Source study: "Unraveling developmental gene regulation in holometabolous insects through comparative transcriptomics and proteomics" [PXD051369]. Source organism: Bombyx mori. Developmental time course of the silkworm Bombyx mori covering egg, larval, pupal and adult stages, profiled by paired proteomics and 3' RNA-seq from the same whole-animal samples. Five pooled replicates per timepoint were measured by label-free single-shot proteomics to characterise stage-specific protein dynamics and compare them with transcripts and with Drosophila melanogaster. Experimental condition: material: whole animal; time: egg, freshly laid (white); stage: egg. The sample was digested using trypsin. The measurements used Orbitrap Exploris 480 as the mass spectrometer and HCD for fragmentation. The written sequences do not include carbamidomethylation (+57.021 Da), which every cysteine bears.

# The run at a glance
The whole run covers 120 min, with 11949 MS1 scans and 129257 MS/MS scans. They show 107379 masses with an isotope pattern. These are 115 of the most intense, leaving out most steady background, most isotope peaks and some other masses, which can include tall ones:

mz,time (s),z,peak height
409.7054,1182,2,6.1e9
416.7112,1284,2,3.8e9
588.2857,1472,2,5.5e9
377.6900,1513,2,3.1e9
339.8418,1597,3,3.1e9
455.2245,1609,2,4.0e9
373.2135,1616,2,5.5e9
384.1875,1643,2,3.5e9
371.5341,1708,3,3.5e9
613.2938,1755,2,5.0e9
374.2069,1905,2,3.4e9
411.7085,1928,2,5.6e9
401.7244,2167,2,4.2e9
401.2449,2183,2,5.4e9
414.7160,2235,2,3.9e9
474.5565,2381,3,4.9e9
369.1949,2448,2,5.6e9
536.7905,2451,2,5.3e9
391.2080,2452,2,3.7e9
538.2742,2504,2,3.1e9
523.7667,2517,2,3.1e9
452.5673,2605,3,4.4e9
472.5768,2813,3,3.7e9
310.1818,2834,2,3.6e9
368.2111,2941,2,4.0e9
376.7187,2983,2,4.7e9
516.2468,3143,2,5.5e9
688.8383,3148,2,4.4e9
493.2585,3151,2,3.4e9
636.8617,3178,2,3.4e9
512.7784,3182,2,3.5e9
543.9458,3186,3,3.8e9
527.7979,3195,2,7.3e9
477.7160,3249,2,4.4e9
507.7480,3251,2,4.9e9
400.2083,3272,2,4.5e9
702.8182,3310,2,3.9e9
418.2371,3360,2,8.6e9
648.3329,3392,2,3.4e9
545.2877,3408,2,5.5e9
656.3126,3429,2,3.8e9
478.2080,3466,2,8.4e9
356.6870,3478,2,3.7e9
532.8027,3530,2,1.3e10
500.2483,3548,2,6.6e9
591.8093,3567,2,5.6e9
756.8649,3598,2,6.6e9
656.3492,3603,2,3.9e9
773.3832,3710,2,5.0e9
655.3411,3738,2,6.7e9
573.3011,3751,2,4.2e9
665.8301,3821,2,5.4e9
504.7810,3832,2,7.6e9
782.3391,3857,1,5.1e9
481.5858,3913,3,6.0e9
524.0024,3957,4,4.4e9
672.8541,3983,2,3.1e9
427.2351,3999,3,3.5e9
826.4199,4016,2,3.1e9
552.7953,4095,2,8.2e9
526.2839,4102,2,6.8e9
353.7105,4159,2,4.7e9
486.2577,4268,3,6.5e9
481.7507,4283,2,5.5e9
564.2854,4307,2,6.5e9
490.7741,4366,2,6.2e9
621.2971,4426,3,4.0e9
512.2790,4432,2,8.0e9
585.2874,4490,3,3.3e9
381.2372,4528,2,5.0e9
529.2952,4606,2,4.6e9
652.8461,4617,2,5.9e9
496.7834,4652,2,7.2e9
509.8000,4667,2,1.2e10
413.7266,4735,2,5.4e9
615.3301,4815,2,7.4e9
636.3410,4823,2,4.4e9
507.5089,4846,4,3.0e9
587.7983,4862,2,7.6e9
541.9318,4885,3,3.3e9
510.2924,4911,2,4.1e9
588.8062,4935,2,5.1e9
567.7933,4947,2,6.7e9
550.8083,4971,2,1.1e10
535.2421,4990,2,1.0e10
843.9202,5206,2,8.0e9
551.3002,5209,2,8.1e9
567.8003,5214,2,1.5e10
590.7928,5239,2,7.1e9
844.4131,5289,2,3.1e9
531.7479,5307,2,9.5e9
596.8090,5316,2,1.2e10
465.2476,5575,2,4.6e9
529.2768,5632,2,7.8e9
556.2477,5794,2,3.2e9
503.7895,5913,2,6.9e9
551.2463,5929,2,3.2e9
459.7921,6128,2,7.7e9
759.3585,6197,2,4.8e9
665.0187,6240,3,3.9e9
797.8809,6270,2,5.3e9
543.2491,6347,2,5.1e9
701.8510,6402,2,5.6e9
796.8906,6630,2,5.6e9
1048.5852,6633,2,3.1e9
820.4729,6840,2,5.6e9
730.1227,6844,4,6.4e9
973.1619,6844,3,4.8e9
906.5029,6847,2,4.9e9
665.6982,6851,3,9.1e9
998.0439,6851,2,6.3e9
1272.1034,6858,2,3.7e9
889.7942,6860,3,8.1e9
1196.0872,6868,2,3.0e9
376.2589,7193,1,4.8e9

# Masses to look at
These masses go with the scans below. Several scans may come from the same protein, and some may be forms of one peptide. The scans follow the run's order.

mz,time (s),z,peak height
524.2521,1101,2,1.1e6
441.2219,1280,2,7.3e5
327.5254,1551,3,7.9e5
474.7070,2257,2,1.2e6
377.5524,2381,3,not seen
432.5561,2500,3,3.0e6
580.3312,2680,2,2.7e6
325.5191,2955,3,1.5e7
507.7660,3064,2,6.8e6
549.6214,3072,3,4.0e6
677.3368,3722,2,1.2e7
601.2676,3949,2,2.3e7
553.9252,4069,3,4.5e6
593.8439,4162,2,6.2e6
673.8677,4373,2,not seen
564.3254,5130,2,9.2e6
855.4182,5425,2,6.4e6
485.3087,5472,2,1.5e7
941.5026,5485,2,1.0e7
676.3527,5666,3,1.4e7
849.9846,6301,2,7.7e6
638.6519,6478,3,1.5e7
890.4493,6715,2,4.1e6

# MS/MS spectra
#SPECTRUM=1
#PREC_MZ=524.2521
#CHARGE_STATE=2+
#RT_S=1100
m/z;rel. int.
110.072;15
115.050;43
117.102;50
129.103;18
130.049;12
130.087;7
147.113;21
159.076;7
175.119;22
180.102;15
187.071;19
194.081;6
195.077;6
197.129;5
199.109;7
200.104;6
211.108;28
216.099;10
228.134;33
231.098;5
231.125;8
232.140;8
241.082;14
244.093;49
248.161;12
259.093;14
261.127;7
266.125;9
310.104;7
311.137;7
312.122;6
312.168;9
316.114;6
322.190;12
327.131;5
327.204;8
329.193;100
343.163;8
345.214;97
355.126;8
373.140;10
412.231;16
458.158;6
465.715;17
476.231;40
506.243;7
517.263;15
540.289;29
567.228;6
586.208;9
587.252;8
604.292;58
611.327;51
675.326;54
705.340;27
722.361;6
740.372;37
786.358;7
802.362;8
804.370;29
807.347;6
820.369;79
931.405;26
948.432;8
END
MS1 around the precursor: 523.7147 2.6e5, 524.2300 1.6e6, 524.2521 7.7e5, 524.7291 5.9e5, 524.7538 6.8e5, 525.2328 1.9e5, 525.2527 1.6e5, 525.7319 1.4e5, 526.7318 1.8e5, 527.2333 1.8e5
Candidate: VQDTSGDPTK - 99%
From: Staphylococcal nuclease domain-containing protein 1 (Tudor-SN, D9N4J4)
Fragment matches: y1 147.113 | y2 248.161 | y3 345.214 | y5 517.263 | y6 604.292 | y7 705.340 | y8 820.369 | y9 948.432 | b2 228.134 | b3 343.163 | y1-H2O 129.103 | y1-NH3 130.087 | y3-H2O 327.204 | y8-H2O 802.362 | y9-NH3 931.405 | y9-H2O^2+ 465.715 | b2-NH3 211.108
Probable co-eluting peptide: GGEEAQM(+15.99)PGR (2+, m/z 524.23): b2 115.050 | y1 175.119 | y2 232.140 | b3 244.093 | y3 329.193 | y4 476.231 | y6 675.326 | y7 804.370

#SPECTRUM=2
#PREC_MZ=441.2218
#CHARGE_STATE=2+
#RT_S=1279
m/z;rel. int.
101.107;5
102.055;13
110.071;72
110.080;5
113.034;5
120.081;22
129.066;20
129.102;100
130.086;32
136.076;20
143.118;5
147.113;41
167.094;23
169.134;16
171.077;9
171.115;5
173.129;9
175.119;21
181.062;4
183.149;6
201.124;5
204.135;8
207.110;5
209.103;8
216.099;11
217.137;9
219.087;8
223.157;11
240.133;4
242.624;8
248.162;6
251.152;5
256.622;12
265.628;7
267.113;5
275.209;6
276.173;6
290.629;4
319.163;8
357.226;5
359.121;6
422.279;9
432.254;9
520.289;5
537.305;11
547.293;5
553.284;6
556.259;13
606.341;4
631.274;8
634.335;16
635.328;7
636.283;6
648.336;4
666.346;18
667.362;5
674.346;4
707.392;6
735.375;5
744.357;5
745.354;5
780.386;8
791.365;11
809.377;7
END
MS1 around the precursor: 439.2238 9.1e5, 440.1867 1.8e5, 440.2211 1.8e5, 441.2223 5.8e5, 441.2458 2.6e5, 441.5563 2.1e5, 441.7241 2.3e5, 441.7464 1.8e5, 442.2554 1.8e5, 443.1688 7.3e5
Candidate: TNEDFKK - 99%
From: AAA+ ATPase domain-containing protein (A0A8R2DKH8)
Fragment matches: y1 147.113 | y2 275.209 | y3 422.279 | y4 537.305 | y5 666.346 | y6 780.386 | b2 216.099 | y1-H2O 129.102 | y1-NH3 130.086 | y5-H2O 648.336 | int(NED) 359.121 | imm K 101.107 | imm E 102.055 | imm F 120.081

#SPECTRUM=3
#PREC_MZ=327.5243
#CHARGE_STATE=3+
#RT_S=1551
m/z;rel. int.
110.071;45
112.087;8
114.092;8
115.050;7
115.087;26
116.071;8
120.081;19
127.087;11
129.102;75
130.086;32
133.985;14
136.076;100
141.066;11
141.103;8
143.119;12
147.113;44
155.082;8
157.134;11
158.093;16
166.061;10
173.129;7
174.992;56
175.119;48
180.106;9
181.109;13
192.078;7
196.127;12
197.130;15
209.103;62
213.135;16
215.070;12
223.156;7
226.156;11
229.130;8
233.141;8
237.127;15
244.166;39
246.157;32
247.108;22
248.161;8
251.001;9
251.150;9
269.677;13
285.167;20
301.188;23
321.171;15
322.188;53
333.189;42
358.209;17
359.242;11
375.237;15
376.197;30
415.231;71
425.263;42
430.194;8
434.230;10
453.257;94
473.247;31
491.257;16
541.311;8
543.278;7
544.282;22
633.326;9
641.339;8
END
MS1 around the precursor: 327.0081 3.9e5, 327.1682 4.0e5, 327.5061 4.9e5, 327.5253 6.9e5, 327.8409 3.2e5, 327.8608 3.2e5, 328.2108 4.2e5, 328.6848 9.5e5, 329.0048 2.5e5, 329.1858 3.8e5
Candidate: GARPAIGGGPK - 90%
From: Staphylococcal nuclease domain-containing protein 1 (Tudor-SN, D9N4J4)
Fragment matches: y1 147.113 | y2 244.166 | y3 301.188 | y4 358.209 | y5 415.231 | b3 285.167 | b5 453.257 | y1-H2O 129.102 | y1-NH3 130.086 | y2-H2O 226.156 | a5 425.263 | imm R-NH3 112.087

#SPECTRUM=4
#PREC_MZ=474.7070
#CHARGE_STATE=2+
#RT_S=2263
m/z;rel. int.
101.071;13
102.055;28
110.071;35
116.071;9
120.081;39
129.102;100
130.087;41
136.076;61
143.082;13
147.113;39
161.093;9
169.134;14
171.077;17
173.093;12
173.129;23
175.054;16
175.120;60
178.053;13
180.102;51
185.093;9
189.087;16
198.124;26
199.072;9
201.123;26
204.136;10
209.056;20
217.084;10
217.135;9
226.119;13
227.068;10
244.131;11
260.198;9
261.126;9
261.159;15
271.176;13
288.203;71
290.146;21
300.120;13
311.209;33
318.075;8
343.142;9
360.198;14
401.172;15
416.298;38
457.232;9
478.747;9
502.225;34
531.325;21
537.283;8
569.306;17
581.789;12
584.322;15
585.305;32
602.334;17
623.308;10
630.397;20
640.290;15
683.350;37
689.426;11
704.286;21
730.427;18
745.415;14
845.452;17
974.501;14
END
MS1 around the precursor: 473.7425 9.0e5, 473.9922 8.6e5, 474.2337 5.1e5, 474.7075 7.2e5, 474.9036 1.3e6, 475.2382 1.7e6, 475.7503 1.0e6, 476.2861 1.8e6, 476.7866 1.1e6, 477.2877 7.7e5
Candidate: FPSDPDDR - 95%
From: Staphylococcal nuclease domain-containing protein 1 (Tudor-SN, D9N4J4)
Fragment matches: y1 175.120 | y2 290.146 | y4 502.225 | y6 704.286 | y7^2+ 401.172 | y5-H2O^2+ 300.120 | a2 217.135 | imm F 120.081

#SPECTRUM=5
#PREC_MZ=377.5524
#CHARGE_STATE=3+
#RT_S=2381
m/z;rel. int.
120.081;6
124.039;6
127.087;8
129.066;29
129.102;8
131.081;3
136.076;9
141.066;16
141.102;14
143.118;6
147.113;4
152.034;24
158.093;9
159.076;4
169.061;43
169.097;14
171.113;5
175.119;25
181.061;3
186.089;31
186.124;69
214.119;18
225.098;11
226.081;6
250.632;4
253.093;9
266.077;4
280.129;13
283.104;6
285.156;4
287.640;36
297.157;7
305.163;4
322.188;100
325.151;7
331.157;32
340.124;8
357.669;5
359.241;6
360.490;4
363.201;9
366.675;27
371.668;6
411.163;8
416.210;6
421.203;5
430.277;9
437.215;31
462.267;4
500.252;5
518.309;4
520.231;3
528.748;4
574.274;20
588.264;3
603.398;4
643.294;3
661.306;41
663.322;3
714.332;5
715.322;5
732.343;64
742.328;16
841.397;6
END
Candidate: RIFTIHTSR - 90%
From: AAA+ ATPase domain-containing protein (A0A8R2DKH8)
Fragment matches: y1 175.119 | y3 363.201 | y4 500.252 | y4^2+ 250.632 | b4 518.309 | y1-NH3 158.093 | b2-NH3^2+ 127.087 | imm F 120.081

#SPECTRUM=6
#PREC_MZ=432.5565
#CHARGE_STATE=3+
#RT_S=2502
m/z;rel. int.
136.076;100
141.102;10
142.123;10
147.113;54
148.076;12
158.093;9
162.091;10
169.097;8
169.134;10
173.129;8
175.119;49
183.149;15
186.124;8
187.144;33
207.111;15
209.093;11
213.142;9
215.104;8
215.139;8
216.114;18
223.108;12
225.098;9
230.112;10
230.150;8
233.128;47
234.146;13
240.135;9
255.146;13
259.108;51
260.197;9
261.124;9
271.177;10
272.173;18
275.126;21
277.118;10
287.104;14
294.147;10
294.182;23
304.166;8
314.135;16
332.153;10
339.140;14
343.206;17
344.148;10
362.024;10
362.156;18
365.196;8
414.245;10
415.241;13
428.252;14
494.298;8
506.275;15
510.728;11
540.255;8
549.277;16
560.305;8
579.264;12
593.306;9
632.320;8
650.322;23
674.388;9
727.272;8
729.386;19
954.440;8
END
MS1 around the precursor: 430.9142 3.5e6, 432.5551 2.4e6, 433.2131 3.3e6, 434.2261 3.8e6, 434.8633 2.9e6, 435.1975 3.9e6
Candidate: NSHPLPGSYAPR - 99%
From: Staphylococcal nuclease domain-containing protein 1 (Tudor-SN, D9N4J4)
Fragment matches: y1 175.119 | y2 272.173 | y3 343.206 | y4 506.275 | y5 593.306 | y6 650.322 | b3 339.140 | b5 549.277 | y1-NH3 158.093 | y2-NH3 255.146 | y6-H2O 632.320 | imm Y 136.076

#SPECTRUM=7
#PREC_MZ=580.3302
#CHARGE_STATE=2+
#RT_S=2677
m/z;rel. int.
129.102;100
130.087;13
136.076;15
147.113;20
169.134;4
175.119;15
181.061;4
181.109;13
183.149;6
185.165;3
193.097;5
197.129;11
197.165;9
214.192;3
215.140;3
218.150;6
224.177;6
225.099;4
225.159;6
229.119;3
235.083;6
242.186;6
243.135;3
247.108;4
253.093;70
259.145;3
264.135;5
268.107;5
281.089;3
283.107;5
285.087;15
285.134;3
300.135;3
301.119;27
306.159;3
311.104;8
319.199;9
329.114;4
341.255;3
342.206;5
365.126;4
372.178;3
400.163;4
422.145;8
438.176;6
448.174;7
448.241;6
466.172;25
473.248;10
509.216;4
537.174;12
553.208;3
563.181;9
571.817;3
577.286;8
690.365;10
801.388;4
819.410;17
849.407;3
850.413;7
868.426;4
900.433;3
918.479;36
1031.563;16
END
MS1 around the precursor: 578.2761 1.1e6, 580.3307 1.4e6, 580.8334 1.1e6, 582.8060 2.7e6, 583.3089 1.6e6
Candidate: KLVEIEETAK - 99%
From: Staphylococcal nuclease domain-containing protein 1 (Tudor-SN, D9N4J4)
Fragment matches: y1 147.113 | y2 218.150 | y3 319.199 | y4 448.241 | y5 577.286 | y6 690.365 | y7 819.410 | y8 918.479 | y9 1031.563 | b2 242.186 | b3 341.255 | y1-H2O 129.102 | y1-NH3 130.087 | b2-H2O 224.177 | b2-NH3 225.159 | a2 214.192 | p-NH3^2+ 571.817 | int(LVE) 342.206 | int(EIE) 372.178

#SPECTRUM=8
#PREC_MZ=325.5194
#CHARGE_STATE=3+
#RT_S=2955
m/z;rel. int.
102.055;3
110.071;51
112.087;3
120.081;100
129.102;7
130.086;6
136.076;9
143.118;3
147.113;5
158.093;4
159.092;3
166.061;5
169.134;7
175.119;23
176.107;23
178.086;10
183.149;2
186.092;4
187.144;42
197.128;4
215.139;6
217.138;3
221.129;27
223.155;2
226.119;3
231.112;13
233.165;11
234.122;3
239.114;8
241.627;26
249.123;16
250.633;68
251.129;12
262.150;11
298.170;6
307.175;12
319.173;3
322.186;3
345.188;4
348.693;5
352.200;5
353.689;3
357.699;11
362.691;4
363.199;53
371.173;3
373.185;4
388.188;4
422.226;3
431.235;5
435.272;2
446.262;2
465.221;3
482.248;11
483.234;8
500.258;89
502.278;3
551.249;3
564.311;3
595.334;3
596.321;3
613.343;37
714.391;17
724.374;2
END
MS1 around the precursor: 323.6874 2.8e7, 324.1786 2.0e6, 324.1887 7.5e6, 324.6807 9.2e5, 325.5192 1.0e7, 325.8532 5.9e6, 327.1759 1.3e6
Compared with scan 5, the neutral mass is about 156.10 Da lighter. Shared peaks include scan 5's y1, y3, y4 and y4^2+.
Candidate: IFTIHTSR - 99%
From: AAA+ ATPase domain-containing protein (A0A8R2DKH8)
Fragment matches: y1 175.119 | y2 262.150 | y3 363.199 | y4 500.258 | y4^2+ 250.633 | y5 613.343 | y5^2+ 307.175 | y6 714.391 | y6^2+ 357.699 | y7^2+ 431.235 | y1-NH3 158.093 | y3-H2O 345.188 | y4-H2O 482.248 | y4-NH3 483.234 | y4-H2O^2+ 241.627 | y5-H2O 595.334 | y5-NH3 596.321 | y5-H2O^2+ 298.170 | y6-H2O^2+ 348.693 | y7-H2O^2+ 422.226 | a2 233.165 | int(TI-CO) 187.144 | int(TI-H2O) 197.128 | int(TI) 215.139 | int(FT-CO) 221.129 | int(FT-H2O) 231.112 | int(HT) 239.114 | int(FT) 249.123 | int(TIH) 352.200 | imm H 110.071 | imm R-NH3 112.087 | imm F 120.081

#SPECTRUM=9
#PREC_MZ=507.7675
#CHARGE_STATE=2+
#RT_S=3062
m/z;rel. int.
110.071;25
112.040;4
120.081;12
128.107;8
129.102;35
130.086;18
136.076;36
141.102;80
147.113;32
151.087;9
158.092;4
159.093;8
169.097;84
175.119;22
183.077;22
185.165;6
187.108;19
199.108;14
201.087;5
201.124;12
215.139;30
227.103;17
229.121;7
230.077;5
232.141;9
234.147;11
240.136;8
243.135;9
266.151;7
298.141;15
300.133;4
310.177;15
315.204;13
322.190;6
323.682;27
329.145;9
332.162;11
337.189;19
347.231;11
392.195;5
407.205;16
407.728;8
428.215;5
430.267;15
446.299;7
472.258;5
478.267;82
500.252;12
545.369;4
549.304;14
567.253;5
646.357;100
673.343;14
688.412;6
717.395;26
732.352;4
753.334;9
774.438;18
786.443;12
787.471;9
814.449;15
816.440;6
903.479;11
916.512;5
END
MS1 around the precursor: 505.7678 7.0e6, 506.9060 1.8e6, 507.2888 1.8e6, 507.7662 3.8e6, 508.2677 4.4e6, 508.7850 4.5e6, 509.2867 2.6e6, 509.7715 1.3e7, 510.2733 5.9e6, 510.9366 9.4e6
Candidate: (+42.01)-SAPAPAPAYK - 99%
From: Staphylococcal nuclease domain-containing protein 1 (Tudor-SN, D9N4J4)
Fragment matches: y1 147.113 | y2 310.177 | y4 478.267 | y5 549.304 | y6 646.357 | y6^2+ 323.682 | y7 717.395 | y8 814.449 | y8^2+ 407.728 | b2 201.087 | b3 298.141 | y1-H2O 129.102 | y1-NH3 130.086 | b2-H2O 183.077 | int(APA) 240.136 | int(PAP) 266.151 | int(PAY) 332.162 | int(APAP) 337.189 | int(PAPAY) 500.252 | imm Y 136.076

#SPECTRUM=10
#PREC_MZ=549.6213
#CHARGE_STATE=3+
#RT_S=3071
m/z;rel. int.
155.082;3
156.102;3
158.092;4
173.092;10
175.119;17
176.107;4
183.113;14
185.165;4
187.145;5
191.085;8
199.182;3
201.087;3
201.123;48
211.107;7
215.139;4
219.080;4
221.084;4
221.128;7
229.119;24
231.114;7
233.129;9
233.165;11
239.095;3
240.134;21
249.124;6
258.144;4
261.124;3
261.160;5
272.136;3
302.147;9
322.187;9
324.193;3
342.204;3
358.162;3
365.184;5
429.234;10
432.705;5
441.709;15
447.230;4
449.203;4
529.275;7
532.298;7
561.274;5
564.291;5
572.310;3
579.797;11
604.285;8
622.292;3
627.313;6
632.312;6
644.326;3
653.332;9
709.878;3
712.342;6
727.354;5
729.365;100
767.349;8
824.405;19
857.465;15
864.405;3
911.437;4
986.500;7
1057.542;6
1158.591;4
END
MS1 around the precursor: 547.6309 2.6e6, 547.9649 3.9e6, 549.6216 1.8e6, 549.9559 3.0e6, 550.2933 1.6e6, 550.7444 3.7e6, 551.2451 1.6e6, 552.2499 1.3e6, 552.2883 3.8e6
Candidate: EVIFTAEKPANSANR - 99%
From: Staphylococcal nuclease domain-containing protein 1 (Tudor-SN, D9N4J4)
Fragment matches: y1 175.119 | y4 447.230 | y5 561.274 | y6 632.312 | y7 729.365 | y7^2+ 365.184 | y8 857.465 | y8^2+ 429.234 | y9 986.500 | y10 1057.542 | y10^2+ 529.275 | y11 1158.591 | y11^2+ 579.797 | y12^2+ 653.332 | y13^2+ 709.878 | b2 229.119 | b3 342.204 | b12^2+ 644.326 | y1-NH3 158.092 | y2-NH3 272.136 | y7-NH3 712.342 | b2-H2O 211.107 | b3-H2O 324.193 | b5-H2O 572.310 | a2 201.123 | int(TA-H2O) 155.082 | int(TA) 173.092 | int(AE) 201.087 | int(FT-CO) 221.128 | int(FT-H2O) 231.114 | int(IF-CO) 233.165 | int(EK-H2O) 240.134 | int(FT) 249.124 | int(EK) 258.144 | int(IF) 261.160 | int(FTAE) 449.203

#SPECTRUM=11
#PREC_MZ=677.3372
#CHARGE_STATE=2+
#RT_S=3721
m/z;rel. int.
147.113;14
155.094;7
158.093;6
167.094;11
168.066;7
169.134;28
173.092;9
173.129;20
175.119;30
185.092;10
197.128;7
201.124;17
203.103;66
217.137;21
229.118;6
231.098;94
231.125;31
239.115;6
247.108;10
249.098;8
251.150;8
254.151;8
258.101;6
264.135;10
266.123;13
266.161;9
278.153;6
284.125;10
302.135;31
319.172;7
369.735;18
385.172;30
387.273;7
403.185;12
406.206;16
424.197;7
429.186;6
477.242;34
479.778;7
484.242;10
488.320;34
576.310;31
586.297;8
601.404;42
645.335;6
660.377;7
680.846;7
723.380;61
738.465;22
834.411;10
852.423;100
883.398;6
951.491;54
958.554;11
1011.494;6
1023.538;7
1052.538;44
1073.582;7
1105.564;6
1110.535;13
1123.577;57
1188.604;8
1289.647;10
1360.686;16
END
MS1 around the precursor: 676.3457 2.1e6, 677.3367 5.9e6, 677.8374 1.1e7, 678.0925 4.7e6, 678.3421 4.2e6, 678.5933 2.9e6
Candidate: TEATVEFVASGSR - 99%
From: Staphylococcal nuclease domain-containing protein 1 (Tudor-SN, D9N4J4)
Fragment matches: y1 175.119 | y3 319.172 | y4 406.206 | y5 477.242 | y6 576.310 | y7 723.380 | y8 852.423 | y9 951.491 | y10 1052.538 | y11 1123.577 | b2 231.098 | b3 302.135 | b4 403.185 | y1-NH3 158.093 | y8-H2O 834.411 | y11-H2O 1105.564 | b3-H2O 284.125 | b4-H2O 385.172 | b5-H2O 484.242 | a2 203.103 | int(AT) 173.092 | int(TV-CO) 173.129 | int(TV) 201.124 | int(VE) 229.118
Probable co-eluting peptide: KHQYPVEEHTVATDDGYHLTVLR (4+, m/z 677.84): b2 266.161 | y3 387.273 | y4 488.320 | y5 601.404 | y6 738.465 | y8 958.554 | b8 1011.494 | y9 1073.582 | y10 1188.604 | y11 1289.647 | y12 1360.686

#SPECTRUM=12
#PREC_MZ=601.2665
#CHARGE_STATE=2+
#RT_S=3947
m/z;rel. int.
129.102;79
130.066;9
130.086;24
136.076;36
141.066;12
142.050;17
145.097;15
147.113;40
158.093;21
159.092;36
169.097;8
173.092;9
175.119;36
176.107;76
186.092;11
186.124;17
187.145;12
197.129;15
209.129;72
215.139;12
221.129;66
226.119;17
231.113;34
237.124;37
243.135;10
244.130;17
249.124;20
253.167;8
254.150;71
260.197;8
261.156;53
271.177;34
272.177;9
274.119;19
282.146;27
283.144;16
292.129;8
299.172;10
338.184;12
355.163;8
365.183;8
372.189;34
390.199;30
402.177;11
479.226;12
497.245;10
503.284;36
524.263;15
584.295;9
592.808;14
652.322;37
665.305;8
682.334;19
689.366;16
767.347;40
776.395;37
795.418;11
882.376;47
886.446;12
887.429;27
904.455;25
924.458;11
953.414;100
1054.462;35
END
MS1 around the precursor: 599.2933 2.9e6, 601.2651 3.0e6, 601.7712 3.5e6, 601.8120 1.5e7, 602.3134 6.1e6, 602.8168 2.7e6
Candidate: FTADDQWYR - 99%
From: Staphylococcal nuclease domain-containing protein 1 (Tudor-SN, D9N4J4)
Fragment matches: y1 175.119 | y2 338.184 | y3 524.263 | y4 652.322 | y5 767.347 | y6 882.376 | y7 953.414 | y8 1054.462 | b2 249.124 | y1-NH3 158.093 | b2-H2O 231.113 | a2 221.129 | imm Y 136.076 | imm W 159.092

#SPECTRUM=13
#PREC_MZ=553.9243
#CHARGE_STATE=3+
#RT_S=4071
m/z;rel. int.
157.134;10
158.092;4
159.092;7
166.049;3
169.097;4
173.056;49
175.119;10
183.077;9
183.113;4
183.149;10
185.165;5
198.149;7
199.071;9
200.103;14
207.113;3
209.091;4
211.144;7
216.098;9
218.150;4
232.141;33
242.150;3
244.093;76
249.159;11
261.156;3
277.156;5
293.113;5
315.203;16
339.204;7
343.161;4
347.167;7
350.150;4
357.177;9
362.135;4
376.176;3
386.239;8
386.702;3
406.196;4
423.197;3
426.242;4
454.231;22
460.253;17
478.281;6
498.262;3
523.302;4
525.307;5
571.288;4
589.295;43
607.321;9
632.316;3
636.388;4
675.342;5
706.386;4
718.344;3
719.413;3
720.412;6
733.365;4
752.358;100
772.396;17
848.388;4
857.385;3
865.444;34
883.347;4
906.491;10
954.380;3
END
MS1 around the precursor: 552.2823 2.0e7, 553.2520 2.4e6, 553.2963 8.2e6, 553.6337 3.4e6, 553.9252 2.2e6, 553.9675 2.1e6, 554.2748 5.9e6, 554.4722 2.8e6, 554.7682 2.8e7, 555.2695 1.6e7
Candidate: HGDITEDDAVEFGVR - 50%
From: Staphylococcal nuclease domain-containing protein 1 (Tudor-SN, D9N4J4), if the peptide is right
Fragment matches: y1 175.119 | y4 478.281 | y5 607.321 | y6 706.386 | b4 423.197 | b8 883.347 | b9 954.380 | y1-NH3 158.092

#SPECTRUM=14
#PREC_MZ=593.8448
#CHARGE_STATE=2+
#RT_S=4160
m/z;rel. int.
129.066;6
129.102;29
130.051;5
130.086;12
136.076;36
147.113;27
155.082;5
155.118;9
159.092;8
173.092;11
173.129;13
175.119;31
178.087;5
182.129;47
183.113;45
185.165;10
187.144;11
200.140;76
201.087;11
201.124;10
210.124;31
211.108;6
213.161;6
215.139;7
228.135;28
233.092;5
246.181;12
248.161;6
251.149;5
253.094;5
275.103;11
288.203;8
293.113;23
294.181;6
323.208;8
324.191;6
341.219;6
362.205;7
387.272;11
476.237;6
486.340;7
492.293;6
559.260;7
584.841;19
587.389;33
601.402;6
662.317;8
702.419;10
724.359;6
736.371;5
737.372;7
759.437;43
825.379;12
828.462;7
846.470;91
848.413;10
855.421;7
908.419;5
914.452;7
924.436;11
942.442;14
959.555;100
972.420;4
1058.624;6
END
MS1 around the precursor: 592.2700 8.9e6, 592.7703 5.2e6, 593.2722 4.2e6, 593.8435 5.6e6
Candidate: QVLSGDTVVIR - 99%
From: Staphylococcal nuclease domain-containing protein 1 (Tudor-SN, D9N4J4)
Fragment matches: y1 175.119 | y2 288.203 | y3 387.272 | y4 486.340 | y5 587.389 | y6 702.419 | y7 759.437 | y8 846.470 | y9 959.555 | y10 1058.624 | b2 228.135 | b3 341.219 | y8-H2O 828.462 | b2-H2O 210.124 | b2-NH3 211.108 | b3-H2O 323.208 | b3-NH3 324.191 | a2 200.140 | p-H2O^2+ 584.841 | int(LS-CO) 173.129 | int(LS-H2O) 183.113 | int(VL-CO) 185.165 | int(LS) 201.124 | int(VL) 213.161

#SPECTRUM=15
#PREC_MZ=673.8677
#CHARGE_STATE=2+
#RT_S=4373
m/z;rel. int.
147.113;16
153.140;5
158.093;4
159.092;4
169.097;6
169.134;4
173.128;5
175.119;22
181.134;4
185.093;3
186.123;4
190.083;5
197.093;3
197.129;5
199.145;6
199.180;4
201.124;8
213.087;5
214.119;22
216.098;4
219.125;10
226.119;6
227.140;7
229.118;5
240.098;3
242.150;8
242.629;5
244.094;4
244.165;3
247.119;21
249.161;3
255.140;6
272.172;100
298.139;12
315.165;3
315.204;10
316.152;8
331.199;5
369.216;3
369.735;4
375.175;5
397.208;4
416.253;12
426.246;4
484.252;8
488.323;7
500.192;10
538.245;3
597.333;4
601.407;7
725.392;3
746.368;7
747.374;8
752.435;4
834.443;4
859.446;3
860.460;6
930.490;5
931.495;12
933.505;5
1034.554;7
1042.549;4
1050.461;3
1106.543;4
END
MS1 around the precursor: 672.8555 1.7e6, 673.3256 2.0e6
Candidate: VNVTVDYIQPAK - 98%
From: Staphylococcal nuclease domain-containing protein 1 (Tudor-SN, D9N4J4)
Fragment matches: y1 147.113 | y3 315.204 | y7 834.443 | y8 933.505 | y9 1034.554 | b2 214.119 | y2-NH3 201.124 | b2-NH3 197.093 | b4-NH3 397.208 | a2 186.123
Probable co-eluting peptide: DSLVAISQDPATK (2+, m/z 672.86): b3 316.152 | y4 416.253 | y7 746.368 | y9 930.490

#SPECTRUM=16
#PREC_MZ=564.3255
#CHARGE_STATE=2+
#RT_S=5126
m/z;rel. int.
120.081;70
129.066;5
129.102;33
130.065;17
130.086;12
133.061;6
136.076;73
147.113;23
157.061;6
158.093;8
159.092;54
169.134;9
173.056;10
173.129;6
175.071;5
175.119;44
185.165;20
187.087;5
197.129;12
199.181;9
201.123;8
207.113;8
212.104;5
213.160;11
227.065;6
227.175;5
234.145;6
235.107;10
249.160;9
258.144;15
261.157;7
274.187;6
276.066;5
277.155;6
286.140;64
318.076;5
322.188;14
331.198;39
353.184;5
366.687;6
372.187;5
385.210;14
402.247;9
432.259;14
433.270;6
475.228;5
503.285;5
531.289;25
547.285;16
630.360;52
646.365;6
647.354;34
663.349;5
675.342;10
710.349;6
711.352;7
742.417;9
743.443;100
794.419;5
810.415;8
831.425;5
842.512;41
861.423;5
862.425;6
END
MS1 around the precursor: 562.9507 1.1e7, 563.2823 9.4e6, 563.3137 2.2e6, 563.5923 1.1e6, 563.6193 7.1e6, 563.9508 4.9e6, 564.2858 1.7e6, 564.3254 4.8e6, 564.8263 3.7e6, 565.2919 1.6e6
Candidate: DGLVLVEQVR - 99%
From: Staphylococcal nuclease domain-containing protein 1 (Tudor-SN, D9N4J4)
Fragment matches: y1 175.119 | y2 274.187 | y3 402.247 | y4 531.289 | y5 630.360 | y6 743.443 | y7 842.512 | b2 173.056 | b3 286.140 | b4 385.210 | y1-NH3 158.093 | a3 258.144

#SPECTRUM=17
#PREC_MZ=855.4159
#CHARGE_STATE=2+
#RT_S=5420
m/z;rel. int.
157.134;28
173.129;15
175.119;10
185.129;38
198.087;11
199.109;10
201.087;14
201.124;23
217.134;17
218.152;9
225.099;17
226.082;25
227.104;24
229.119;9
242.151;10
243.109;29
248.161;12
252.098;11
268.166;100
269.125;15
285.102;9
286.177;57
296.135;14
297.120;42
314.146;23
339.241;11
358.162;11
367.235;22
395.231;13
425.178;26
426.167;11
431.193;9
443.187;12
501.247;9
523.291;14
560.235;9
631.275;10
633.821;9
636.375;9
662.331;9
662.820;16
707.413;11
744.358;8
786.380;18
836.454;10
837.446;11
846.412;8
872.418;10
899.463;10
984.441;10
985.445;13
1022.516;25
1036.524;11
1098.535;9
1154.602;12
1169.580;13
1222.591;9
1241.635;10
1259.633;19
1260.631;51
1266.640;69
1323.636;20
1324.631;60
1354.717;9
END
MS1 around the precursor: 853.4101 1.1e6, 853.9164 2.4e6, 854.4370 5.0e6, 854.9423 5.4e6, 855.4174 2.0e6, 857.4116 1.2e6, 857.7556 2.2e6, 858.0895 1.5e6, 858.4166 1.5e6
Candidate: QNAEPFGEEALQFTK at M+1 - 99%
From: Staphylococcal nuclease domain-containing protein 1 (Tudor-SN, D9N4J4)
Fragment matches: y2 248.161 | y3 395.231 | y4 523.291 | y5 636.375 | y6 707.413 | y7 836.454 | y9 1022.516 | y10 1169.580 | y11 1266.640 | y11^2+ 633.821 | b2 243.109 | b3 314.146 | b4 443.187 | b2-H2O 225.099 | b2-NH3 226.082 | b3-H2O 296.135 | b3-NH3 297.120 | b4-H2O 425.178 | b4-NH3 426.167 | p-NH3^2+ 846.412 | int(EPFG) 431.193 | int(PFGEE) 560.235 | int(PFGEEA) 631.275

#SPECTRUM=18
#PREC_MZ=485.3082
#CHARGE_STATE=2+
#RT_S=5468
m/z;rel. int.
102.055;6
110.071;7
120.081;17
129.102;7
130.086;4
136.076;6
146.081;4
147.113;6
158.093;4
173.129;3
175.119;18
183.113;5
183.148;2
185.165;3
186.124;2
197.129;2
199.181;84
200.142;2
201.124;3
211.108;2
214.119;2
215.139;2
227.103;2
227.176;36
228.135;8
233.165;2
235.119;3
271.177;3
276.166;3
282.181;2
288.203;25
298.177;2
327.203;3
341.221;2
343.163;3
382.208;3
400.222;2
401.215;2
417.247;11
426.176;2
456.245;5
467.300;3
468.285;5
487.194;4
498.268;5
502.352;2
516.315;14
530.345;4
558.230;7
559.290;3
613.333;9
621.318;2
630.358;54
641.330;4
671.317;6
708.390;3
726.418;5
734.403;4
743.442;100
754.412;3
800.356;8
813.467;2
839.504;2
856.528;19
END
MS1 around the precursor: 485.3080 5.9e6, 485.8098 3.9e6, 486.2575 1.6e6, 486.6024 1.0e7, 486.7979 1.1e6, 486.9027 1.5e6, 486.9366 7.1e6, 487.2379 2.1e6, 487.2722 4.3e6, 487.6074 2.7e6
Candidate: LLLNVEIR - 99%
From: Staphylococcal nuclease domain-containing protein 1 (Tudor-SN, D9N4J4)
Fragment matches: y1 175.119 | y2 288.203 | y3 417.247 | y4 516.315 | y5 630.358 | y6 743.442 | y7 856.528 | b2 227.176 | y1-NH3 158.093 | y2-NH3 271.177 | y3-NH3 400.222 | y5-NH3 613.333 | y6-NH3 726.418 | y7-NH3 839.504 | a2 199.181 | int(NV-CO) 186.124 | int(LN-CO) 200.142 | int(NV) 214.119 | int(LN) 228.135 | int(LNV) 327.203 | int(LLN) 341.221 | int(NVE) 343.163 | int(LNVE) 456.245 | imm E 102.055

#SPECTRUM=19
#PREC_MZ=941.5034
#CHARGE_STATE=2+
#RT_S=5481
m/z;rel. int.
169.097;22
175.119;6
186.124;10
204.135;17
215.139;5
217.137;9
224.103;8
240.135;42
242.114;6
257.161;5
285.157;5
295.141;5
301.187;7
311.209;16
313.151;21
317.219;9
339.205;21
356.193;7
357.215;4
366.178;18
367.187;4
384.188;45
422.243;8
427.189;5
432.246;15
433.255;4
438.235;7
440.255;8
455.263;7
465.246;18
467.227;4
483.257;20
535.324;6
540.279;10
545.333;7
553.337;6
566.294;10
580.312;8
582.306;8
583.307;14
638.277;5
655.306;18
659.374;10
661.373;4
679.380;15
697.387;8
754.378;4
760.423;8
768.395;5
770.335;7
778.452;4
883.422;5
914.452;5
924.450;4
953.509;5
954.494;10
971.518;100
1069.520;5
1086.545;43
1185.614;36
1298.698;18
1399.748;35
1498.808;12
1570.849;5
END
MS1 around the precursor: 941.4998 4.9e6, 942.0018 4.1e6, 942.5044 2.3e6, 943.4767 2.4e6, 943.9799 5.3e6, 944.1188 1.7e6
Candidate: GSPAAVTLVDPNTNIDLGK - 99%
From: Staphylococcal nuclease domain-containing protein 1 (Tudor-SN, D9N4J4)
Fragment matches: y2 204.135 | y3 317.219 | y4 432.246 | y5 545.333 | y6 659.374 | y7 760.423 | y9 971.518 | y10 1086.545 | y11 1185.614 | y12 1298.698 | y13 1399.748 | y14 1498.808 | b3 242.114 | b4 313.151 | b5 384.188 | b6 483.257 | b8 697.387 | y2-H2O 186.124 | y9-H2O 953.509 | y9-NH3 954.494 | y10-NH3 1069.520 | b3-H2O 224.103 | b4-H2O 295.141 | b5-H2O 366.178 | b6-H2O 465.246 | b7-H2O 566.294 | b8-H2O 679.380 | b9-H2O 778.452 | a4 285.157 | a5 356.193 | a6 455.263 | int(PA) 169.097 | int(TL) 215.139 | int(PAA) 240.135 | int(PAAV) 339.205 | int(PNTNI) 540.279 | int(PAAVTL) 553.337 | int(PNTNID) 655.306

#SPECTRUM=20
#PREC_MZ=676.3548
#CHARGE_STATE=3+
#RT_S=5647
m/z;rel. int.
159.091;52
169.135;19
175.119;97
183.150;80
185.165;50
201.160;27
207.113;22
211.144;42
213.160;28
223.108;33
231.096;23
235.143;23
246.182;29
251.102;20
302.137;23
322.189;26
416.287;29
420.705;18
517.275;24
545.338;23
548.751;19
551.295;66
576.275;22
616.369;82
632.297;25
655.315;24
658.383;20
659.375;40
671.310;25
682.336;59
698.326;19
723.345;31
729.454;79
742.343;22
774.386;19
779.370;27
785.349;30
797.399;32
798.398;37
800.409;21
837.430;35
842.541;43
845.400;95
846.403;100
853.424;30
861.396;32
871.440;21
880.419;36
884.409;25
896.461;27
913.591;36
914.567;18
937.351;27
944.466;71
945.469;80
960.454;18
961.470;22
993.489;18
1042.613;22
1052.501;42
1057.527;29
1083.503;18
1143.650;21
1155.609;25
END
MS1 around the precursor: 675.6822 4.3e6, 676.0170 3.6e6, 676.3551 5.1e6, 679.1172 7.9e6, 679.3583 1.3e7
Candidate: NPSKDENVTEALLAEGLVK - 90%
From: Staphylococcal nuclease domain-containing protein 1 (Tudor-SN, D9N4J4)
Fragment matches: y2 246.182 | y4 416.287 | y5 545.338 | y6 616.369 | y7 729.454 | y8 842.541 | y10 1042.613 | y11 1143.650 | b6 671.310 | b7 785.349 | b8 884.409 | b10-H2O^2+ 548.751 | b15-H2O^2+ 797.399 | int(TEA) 302.137

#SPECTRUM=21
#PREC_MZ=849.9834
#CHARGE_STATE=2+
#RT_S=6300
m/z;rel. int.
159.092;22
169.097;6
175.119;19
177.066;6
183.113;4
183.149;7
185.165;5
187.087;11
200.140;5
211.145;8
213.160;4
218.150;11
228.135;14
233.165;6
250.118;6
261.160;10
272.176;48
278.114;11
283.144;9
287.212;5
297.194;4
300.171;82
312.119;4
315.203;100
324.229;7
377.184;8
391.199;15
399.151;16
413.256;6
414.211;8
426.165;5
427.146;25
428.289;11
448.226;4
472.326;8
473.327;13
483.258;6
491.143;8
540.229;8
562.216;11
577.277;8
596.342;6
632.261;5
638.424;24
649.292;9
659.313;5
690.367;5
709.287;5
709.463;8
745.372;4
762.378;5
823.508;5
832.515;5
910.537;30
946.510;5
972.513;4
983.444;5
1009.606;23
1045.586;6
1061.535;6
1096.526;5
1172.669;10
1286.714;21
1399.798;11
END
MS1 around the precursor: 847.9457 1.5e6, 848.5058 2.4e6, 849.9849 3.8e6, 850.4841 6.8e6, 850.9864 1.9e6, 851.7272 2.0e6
Candidate: IWINYVSNAPIIPAK - 99%
From: Staphylococcal nuclease domain-containing protein 1 (Tudor-SN, D9N4J4)
Fragment matches: y2 218.150 | y3 315.203 | y4 428.289 | y6 638.424 | y7 709.463 | y8 823.508 | y9 910.537 | y10 1009.606 | y11 1172.669 | y12 1286.714 | y13 1399.798 | b2 300.171 | b3 413.256 | b5 690.367 | b9 1061.535 | y2-H2O 200.140 | y3-H2O 297.194 | a2 272.176 | int(AP) 169.097 | int(PI-CO) 183.149 | int(PI) 211.145 | int(IN) 228.135 | int(NY-CO) 250.118 | int(NY) 278.114 | int(PII) 324.229 | int(NYV) 377.184 | int(INY) 391.199 | int(WINY) 577.277 | imm W 159.092

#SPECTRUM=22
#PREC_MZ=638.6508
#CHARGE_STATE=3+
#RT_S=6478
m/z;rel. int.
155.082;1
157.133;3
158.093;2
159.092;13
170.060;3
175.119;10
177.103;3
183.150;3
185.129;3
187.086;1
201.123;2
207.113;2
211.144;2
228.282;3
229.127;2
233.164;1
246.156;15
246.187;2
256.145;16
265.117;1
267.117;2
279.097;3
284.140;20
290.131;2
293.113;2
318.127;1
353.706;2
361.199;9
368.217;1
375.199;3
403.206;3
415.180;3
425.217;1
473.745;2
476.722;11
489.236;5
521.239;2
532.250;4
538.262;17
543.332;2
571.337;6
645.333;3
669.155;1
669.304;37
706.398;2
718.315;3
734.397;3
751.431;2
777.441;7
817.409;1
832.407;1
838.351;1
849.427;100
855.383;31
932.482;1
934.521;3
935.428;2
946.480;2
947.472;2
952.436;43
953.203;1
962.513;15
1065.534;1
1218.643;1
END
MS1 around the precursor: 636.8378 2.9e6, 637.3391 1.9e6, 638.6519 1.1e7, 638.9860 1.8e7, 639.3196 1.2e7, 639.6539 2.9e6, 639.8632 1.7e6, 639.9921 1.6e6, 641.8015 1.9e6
Candidate: GFRPLYDIPWMYEAR - 99%
From: Staphylococcal nuclease domain-containing protein 1 (Tudor-SN, D9N4J4)
Fragment matches: y1 175.119 | y2 246.156 | y3 375.199 | y4 538.262 | y5 669.304 | y6 855.383 | y7 952.436 | y7^2+ 476.722 | b3 361.199 | b5 571.337 | b6 734.397 | b7 849.427 | b7^2+ 425.217 | b8 962.513 | y1-NH3 158.093 | y2-NH3 229.127 | y4-NH3 521.239 | y6-NH3 838.351 | b2-H2O 187.086 | b7-NH3 832.407 | a2 177.103 | a8 934.521 | int(PL-CO) 183.150 | int(PL) 211.144 | int(PW-CO) 256.145 | int(YE-CO) 265.117 | int(YD) 279.097 | int(PW) 284.140 | int(WM-CO) 290.131 | int(YE) 293.113 | int(WM) 318.127 | int(PWM) 415.180 | int(PLYD) 489.236 | imm W 159.092

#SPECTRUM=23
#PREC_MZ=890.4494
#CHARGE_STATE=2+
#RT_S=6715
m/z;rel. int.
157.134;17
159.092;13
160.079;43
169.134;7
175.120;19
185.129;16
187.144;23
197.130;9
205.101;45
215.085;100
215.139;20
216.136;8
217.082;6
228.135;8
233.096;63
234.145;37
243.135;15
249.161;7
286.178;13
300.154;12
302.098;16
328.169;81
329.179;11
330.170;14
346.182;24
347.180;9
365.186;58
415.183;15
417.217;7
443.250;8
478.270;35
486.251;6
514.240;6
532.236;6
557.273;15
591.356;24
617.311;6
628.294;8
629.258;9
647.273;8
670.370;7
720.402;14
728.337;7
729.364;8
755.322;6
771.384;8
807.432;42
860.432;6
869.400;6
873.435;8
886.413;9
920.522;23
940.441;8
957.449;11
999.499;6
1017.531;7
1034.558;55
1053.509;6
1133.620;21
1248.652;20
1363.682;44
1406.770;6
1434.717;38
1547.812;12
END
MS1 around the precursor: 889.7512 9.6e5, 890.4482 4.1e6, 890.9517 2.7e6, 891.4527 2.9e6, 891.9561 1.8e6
Candidate: MTLADDVNLSELIMSK - 99%
From: AAA+ ATPase domain-containing protein (A0A8R2DKH8)
Fragment matches: y2 234.145 | y3 365.186 | y4 478.270 | y5 591.356 | y6 720.402 | y7 807.432 | y8 920.522 | y9 1034.558 | y10 1133.620 | y11 1248.652 | y12 1363.682 | y13 1434.717 | y14 1547.812 | b2 233.096 | b3 346.182 | b4 417.217 | b6 647.273 | y2-H2O 216.136 | y3-H2O 347.180 | y9-NH3 1017.531 | b2-H2O 215.085 | b3-H2O 328.169 | b5-H2O 514.240 | b6-H2O 629.258 | b7-H2O 728.337 | a2 205.101 | int(LA-CO) 157.134 | int(LA) 185.129 | int(TL-CO) 187.144 | int(TL-H2O) 197.130 | int(TL) 215.139 | int(SE) 217.082 | int(NL) 228.135 | int(EL) 243.135 | int(TLA) 286.178 | int(LAD) 300.154 | int(ADD) 302.098 | int(LADD) 415.183 | int(LSEL) 443.250

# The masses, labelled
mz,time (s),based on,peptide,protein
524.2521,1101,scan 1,VQDTSGDPTK,Tudor-SN
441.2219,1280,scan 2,TNEDFKK,AAA+ ATPase domain-containing protein (A0A8R2DKH8)
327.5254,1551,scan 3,GARPAIGGGPK,Tudor-SN
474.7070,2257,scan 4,FPSDPDDR,Tudor-SN
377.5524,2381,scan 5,RIFTIHTSR,AAA+ ATPase domain-containing protein (A0A8R2DKH8)
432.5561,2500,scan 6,NSHPLPGSYAPR,Tudor-SN
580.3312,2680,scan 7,KLVEIEETAK,Tudor-SN
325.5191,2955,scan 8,IFTIHTSR,AAA+ ATPase domain-containing protein (A0A8R2DKH8)
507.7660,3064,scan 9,(+42.01)-SAPAPAPAYK,Tudor-SN
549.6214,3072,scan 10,EVIFTAEKPANSANR,Tudor-SN
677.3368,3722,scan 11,TEATVEFVASGSR,Tudor-SN
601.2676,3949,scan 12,FTADDQWYR,Tudor-SN
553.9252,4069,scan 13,HGDITEDDAVEFGVR (only a guess),"Tudor-SN, if the peptide is right"
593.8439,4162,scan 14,QVLSGDTVVIR,Tudor-SN
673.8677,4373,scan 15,VNVTVDYIQPAK,Tudor-SN
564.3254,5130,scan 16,DGLVLVEQVR,Tudor-SN
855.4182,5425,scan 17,QNAEPFGEEALQFTK at M+1,Tudor-SN
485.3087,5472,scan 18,LLLNVEIR,Tudor-SN
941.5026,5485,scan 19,GSPAAVTLVDPNTNIDLGK,Tudor-SN
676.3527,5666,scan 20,NPSKDENVTEALLAEGLVK,Tudor-SN
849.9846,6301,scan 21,IWINYVSNAPIIPAK,Tudor-SN
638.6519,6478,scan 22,GFRPLYDIPWMYEAR,Tudor-SN
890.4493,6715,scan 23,MTLADDVNLSELIMSK,AAA+ ATPase domain-containing protein (A0A8R2DKH8)

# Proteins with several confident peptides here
- Scans 1, 3, 4, 6, 7, 9, 10, 11, 12, 14, 15, 16, 17, 18, 19, 20, 21 and 22: 18 peptides of Staphylococcal nuclease domain-containing protein 1 (Tudor-SN, D9N4J4). These scans cover residues 2-11, 17-27, 83-97, 107-125, 138-147, 304-318, 373-387, 399-410, 481-490, 504-516, 540-565, 700-711, 720-728, 782-789, 805-831 and 836-845 of its 888 residues. Scan 13 may belong here too.
- Scans 2, 5, 8 and 23: 4 peptides of AAA+ ATPase domain-containing protein (A0A8R2DKH8). These scans cover residues 360-384 and 412-418 of its 437 residues.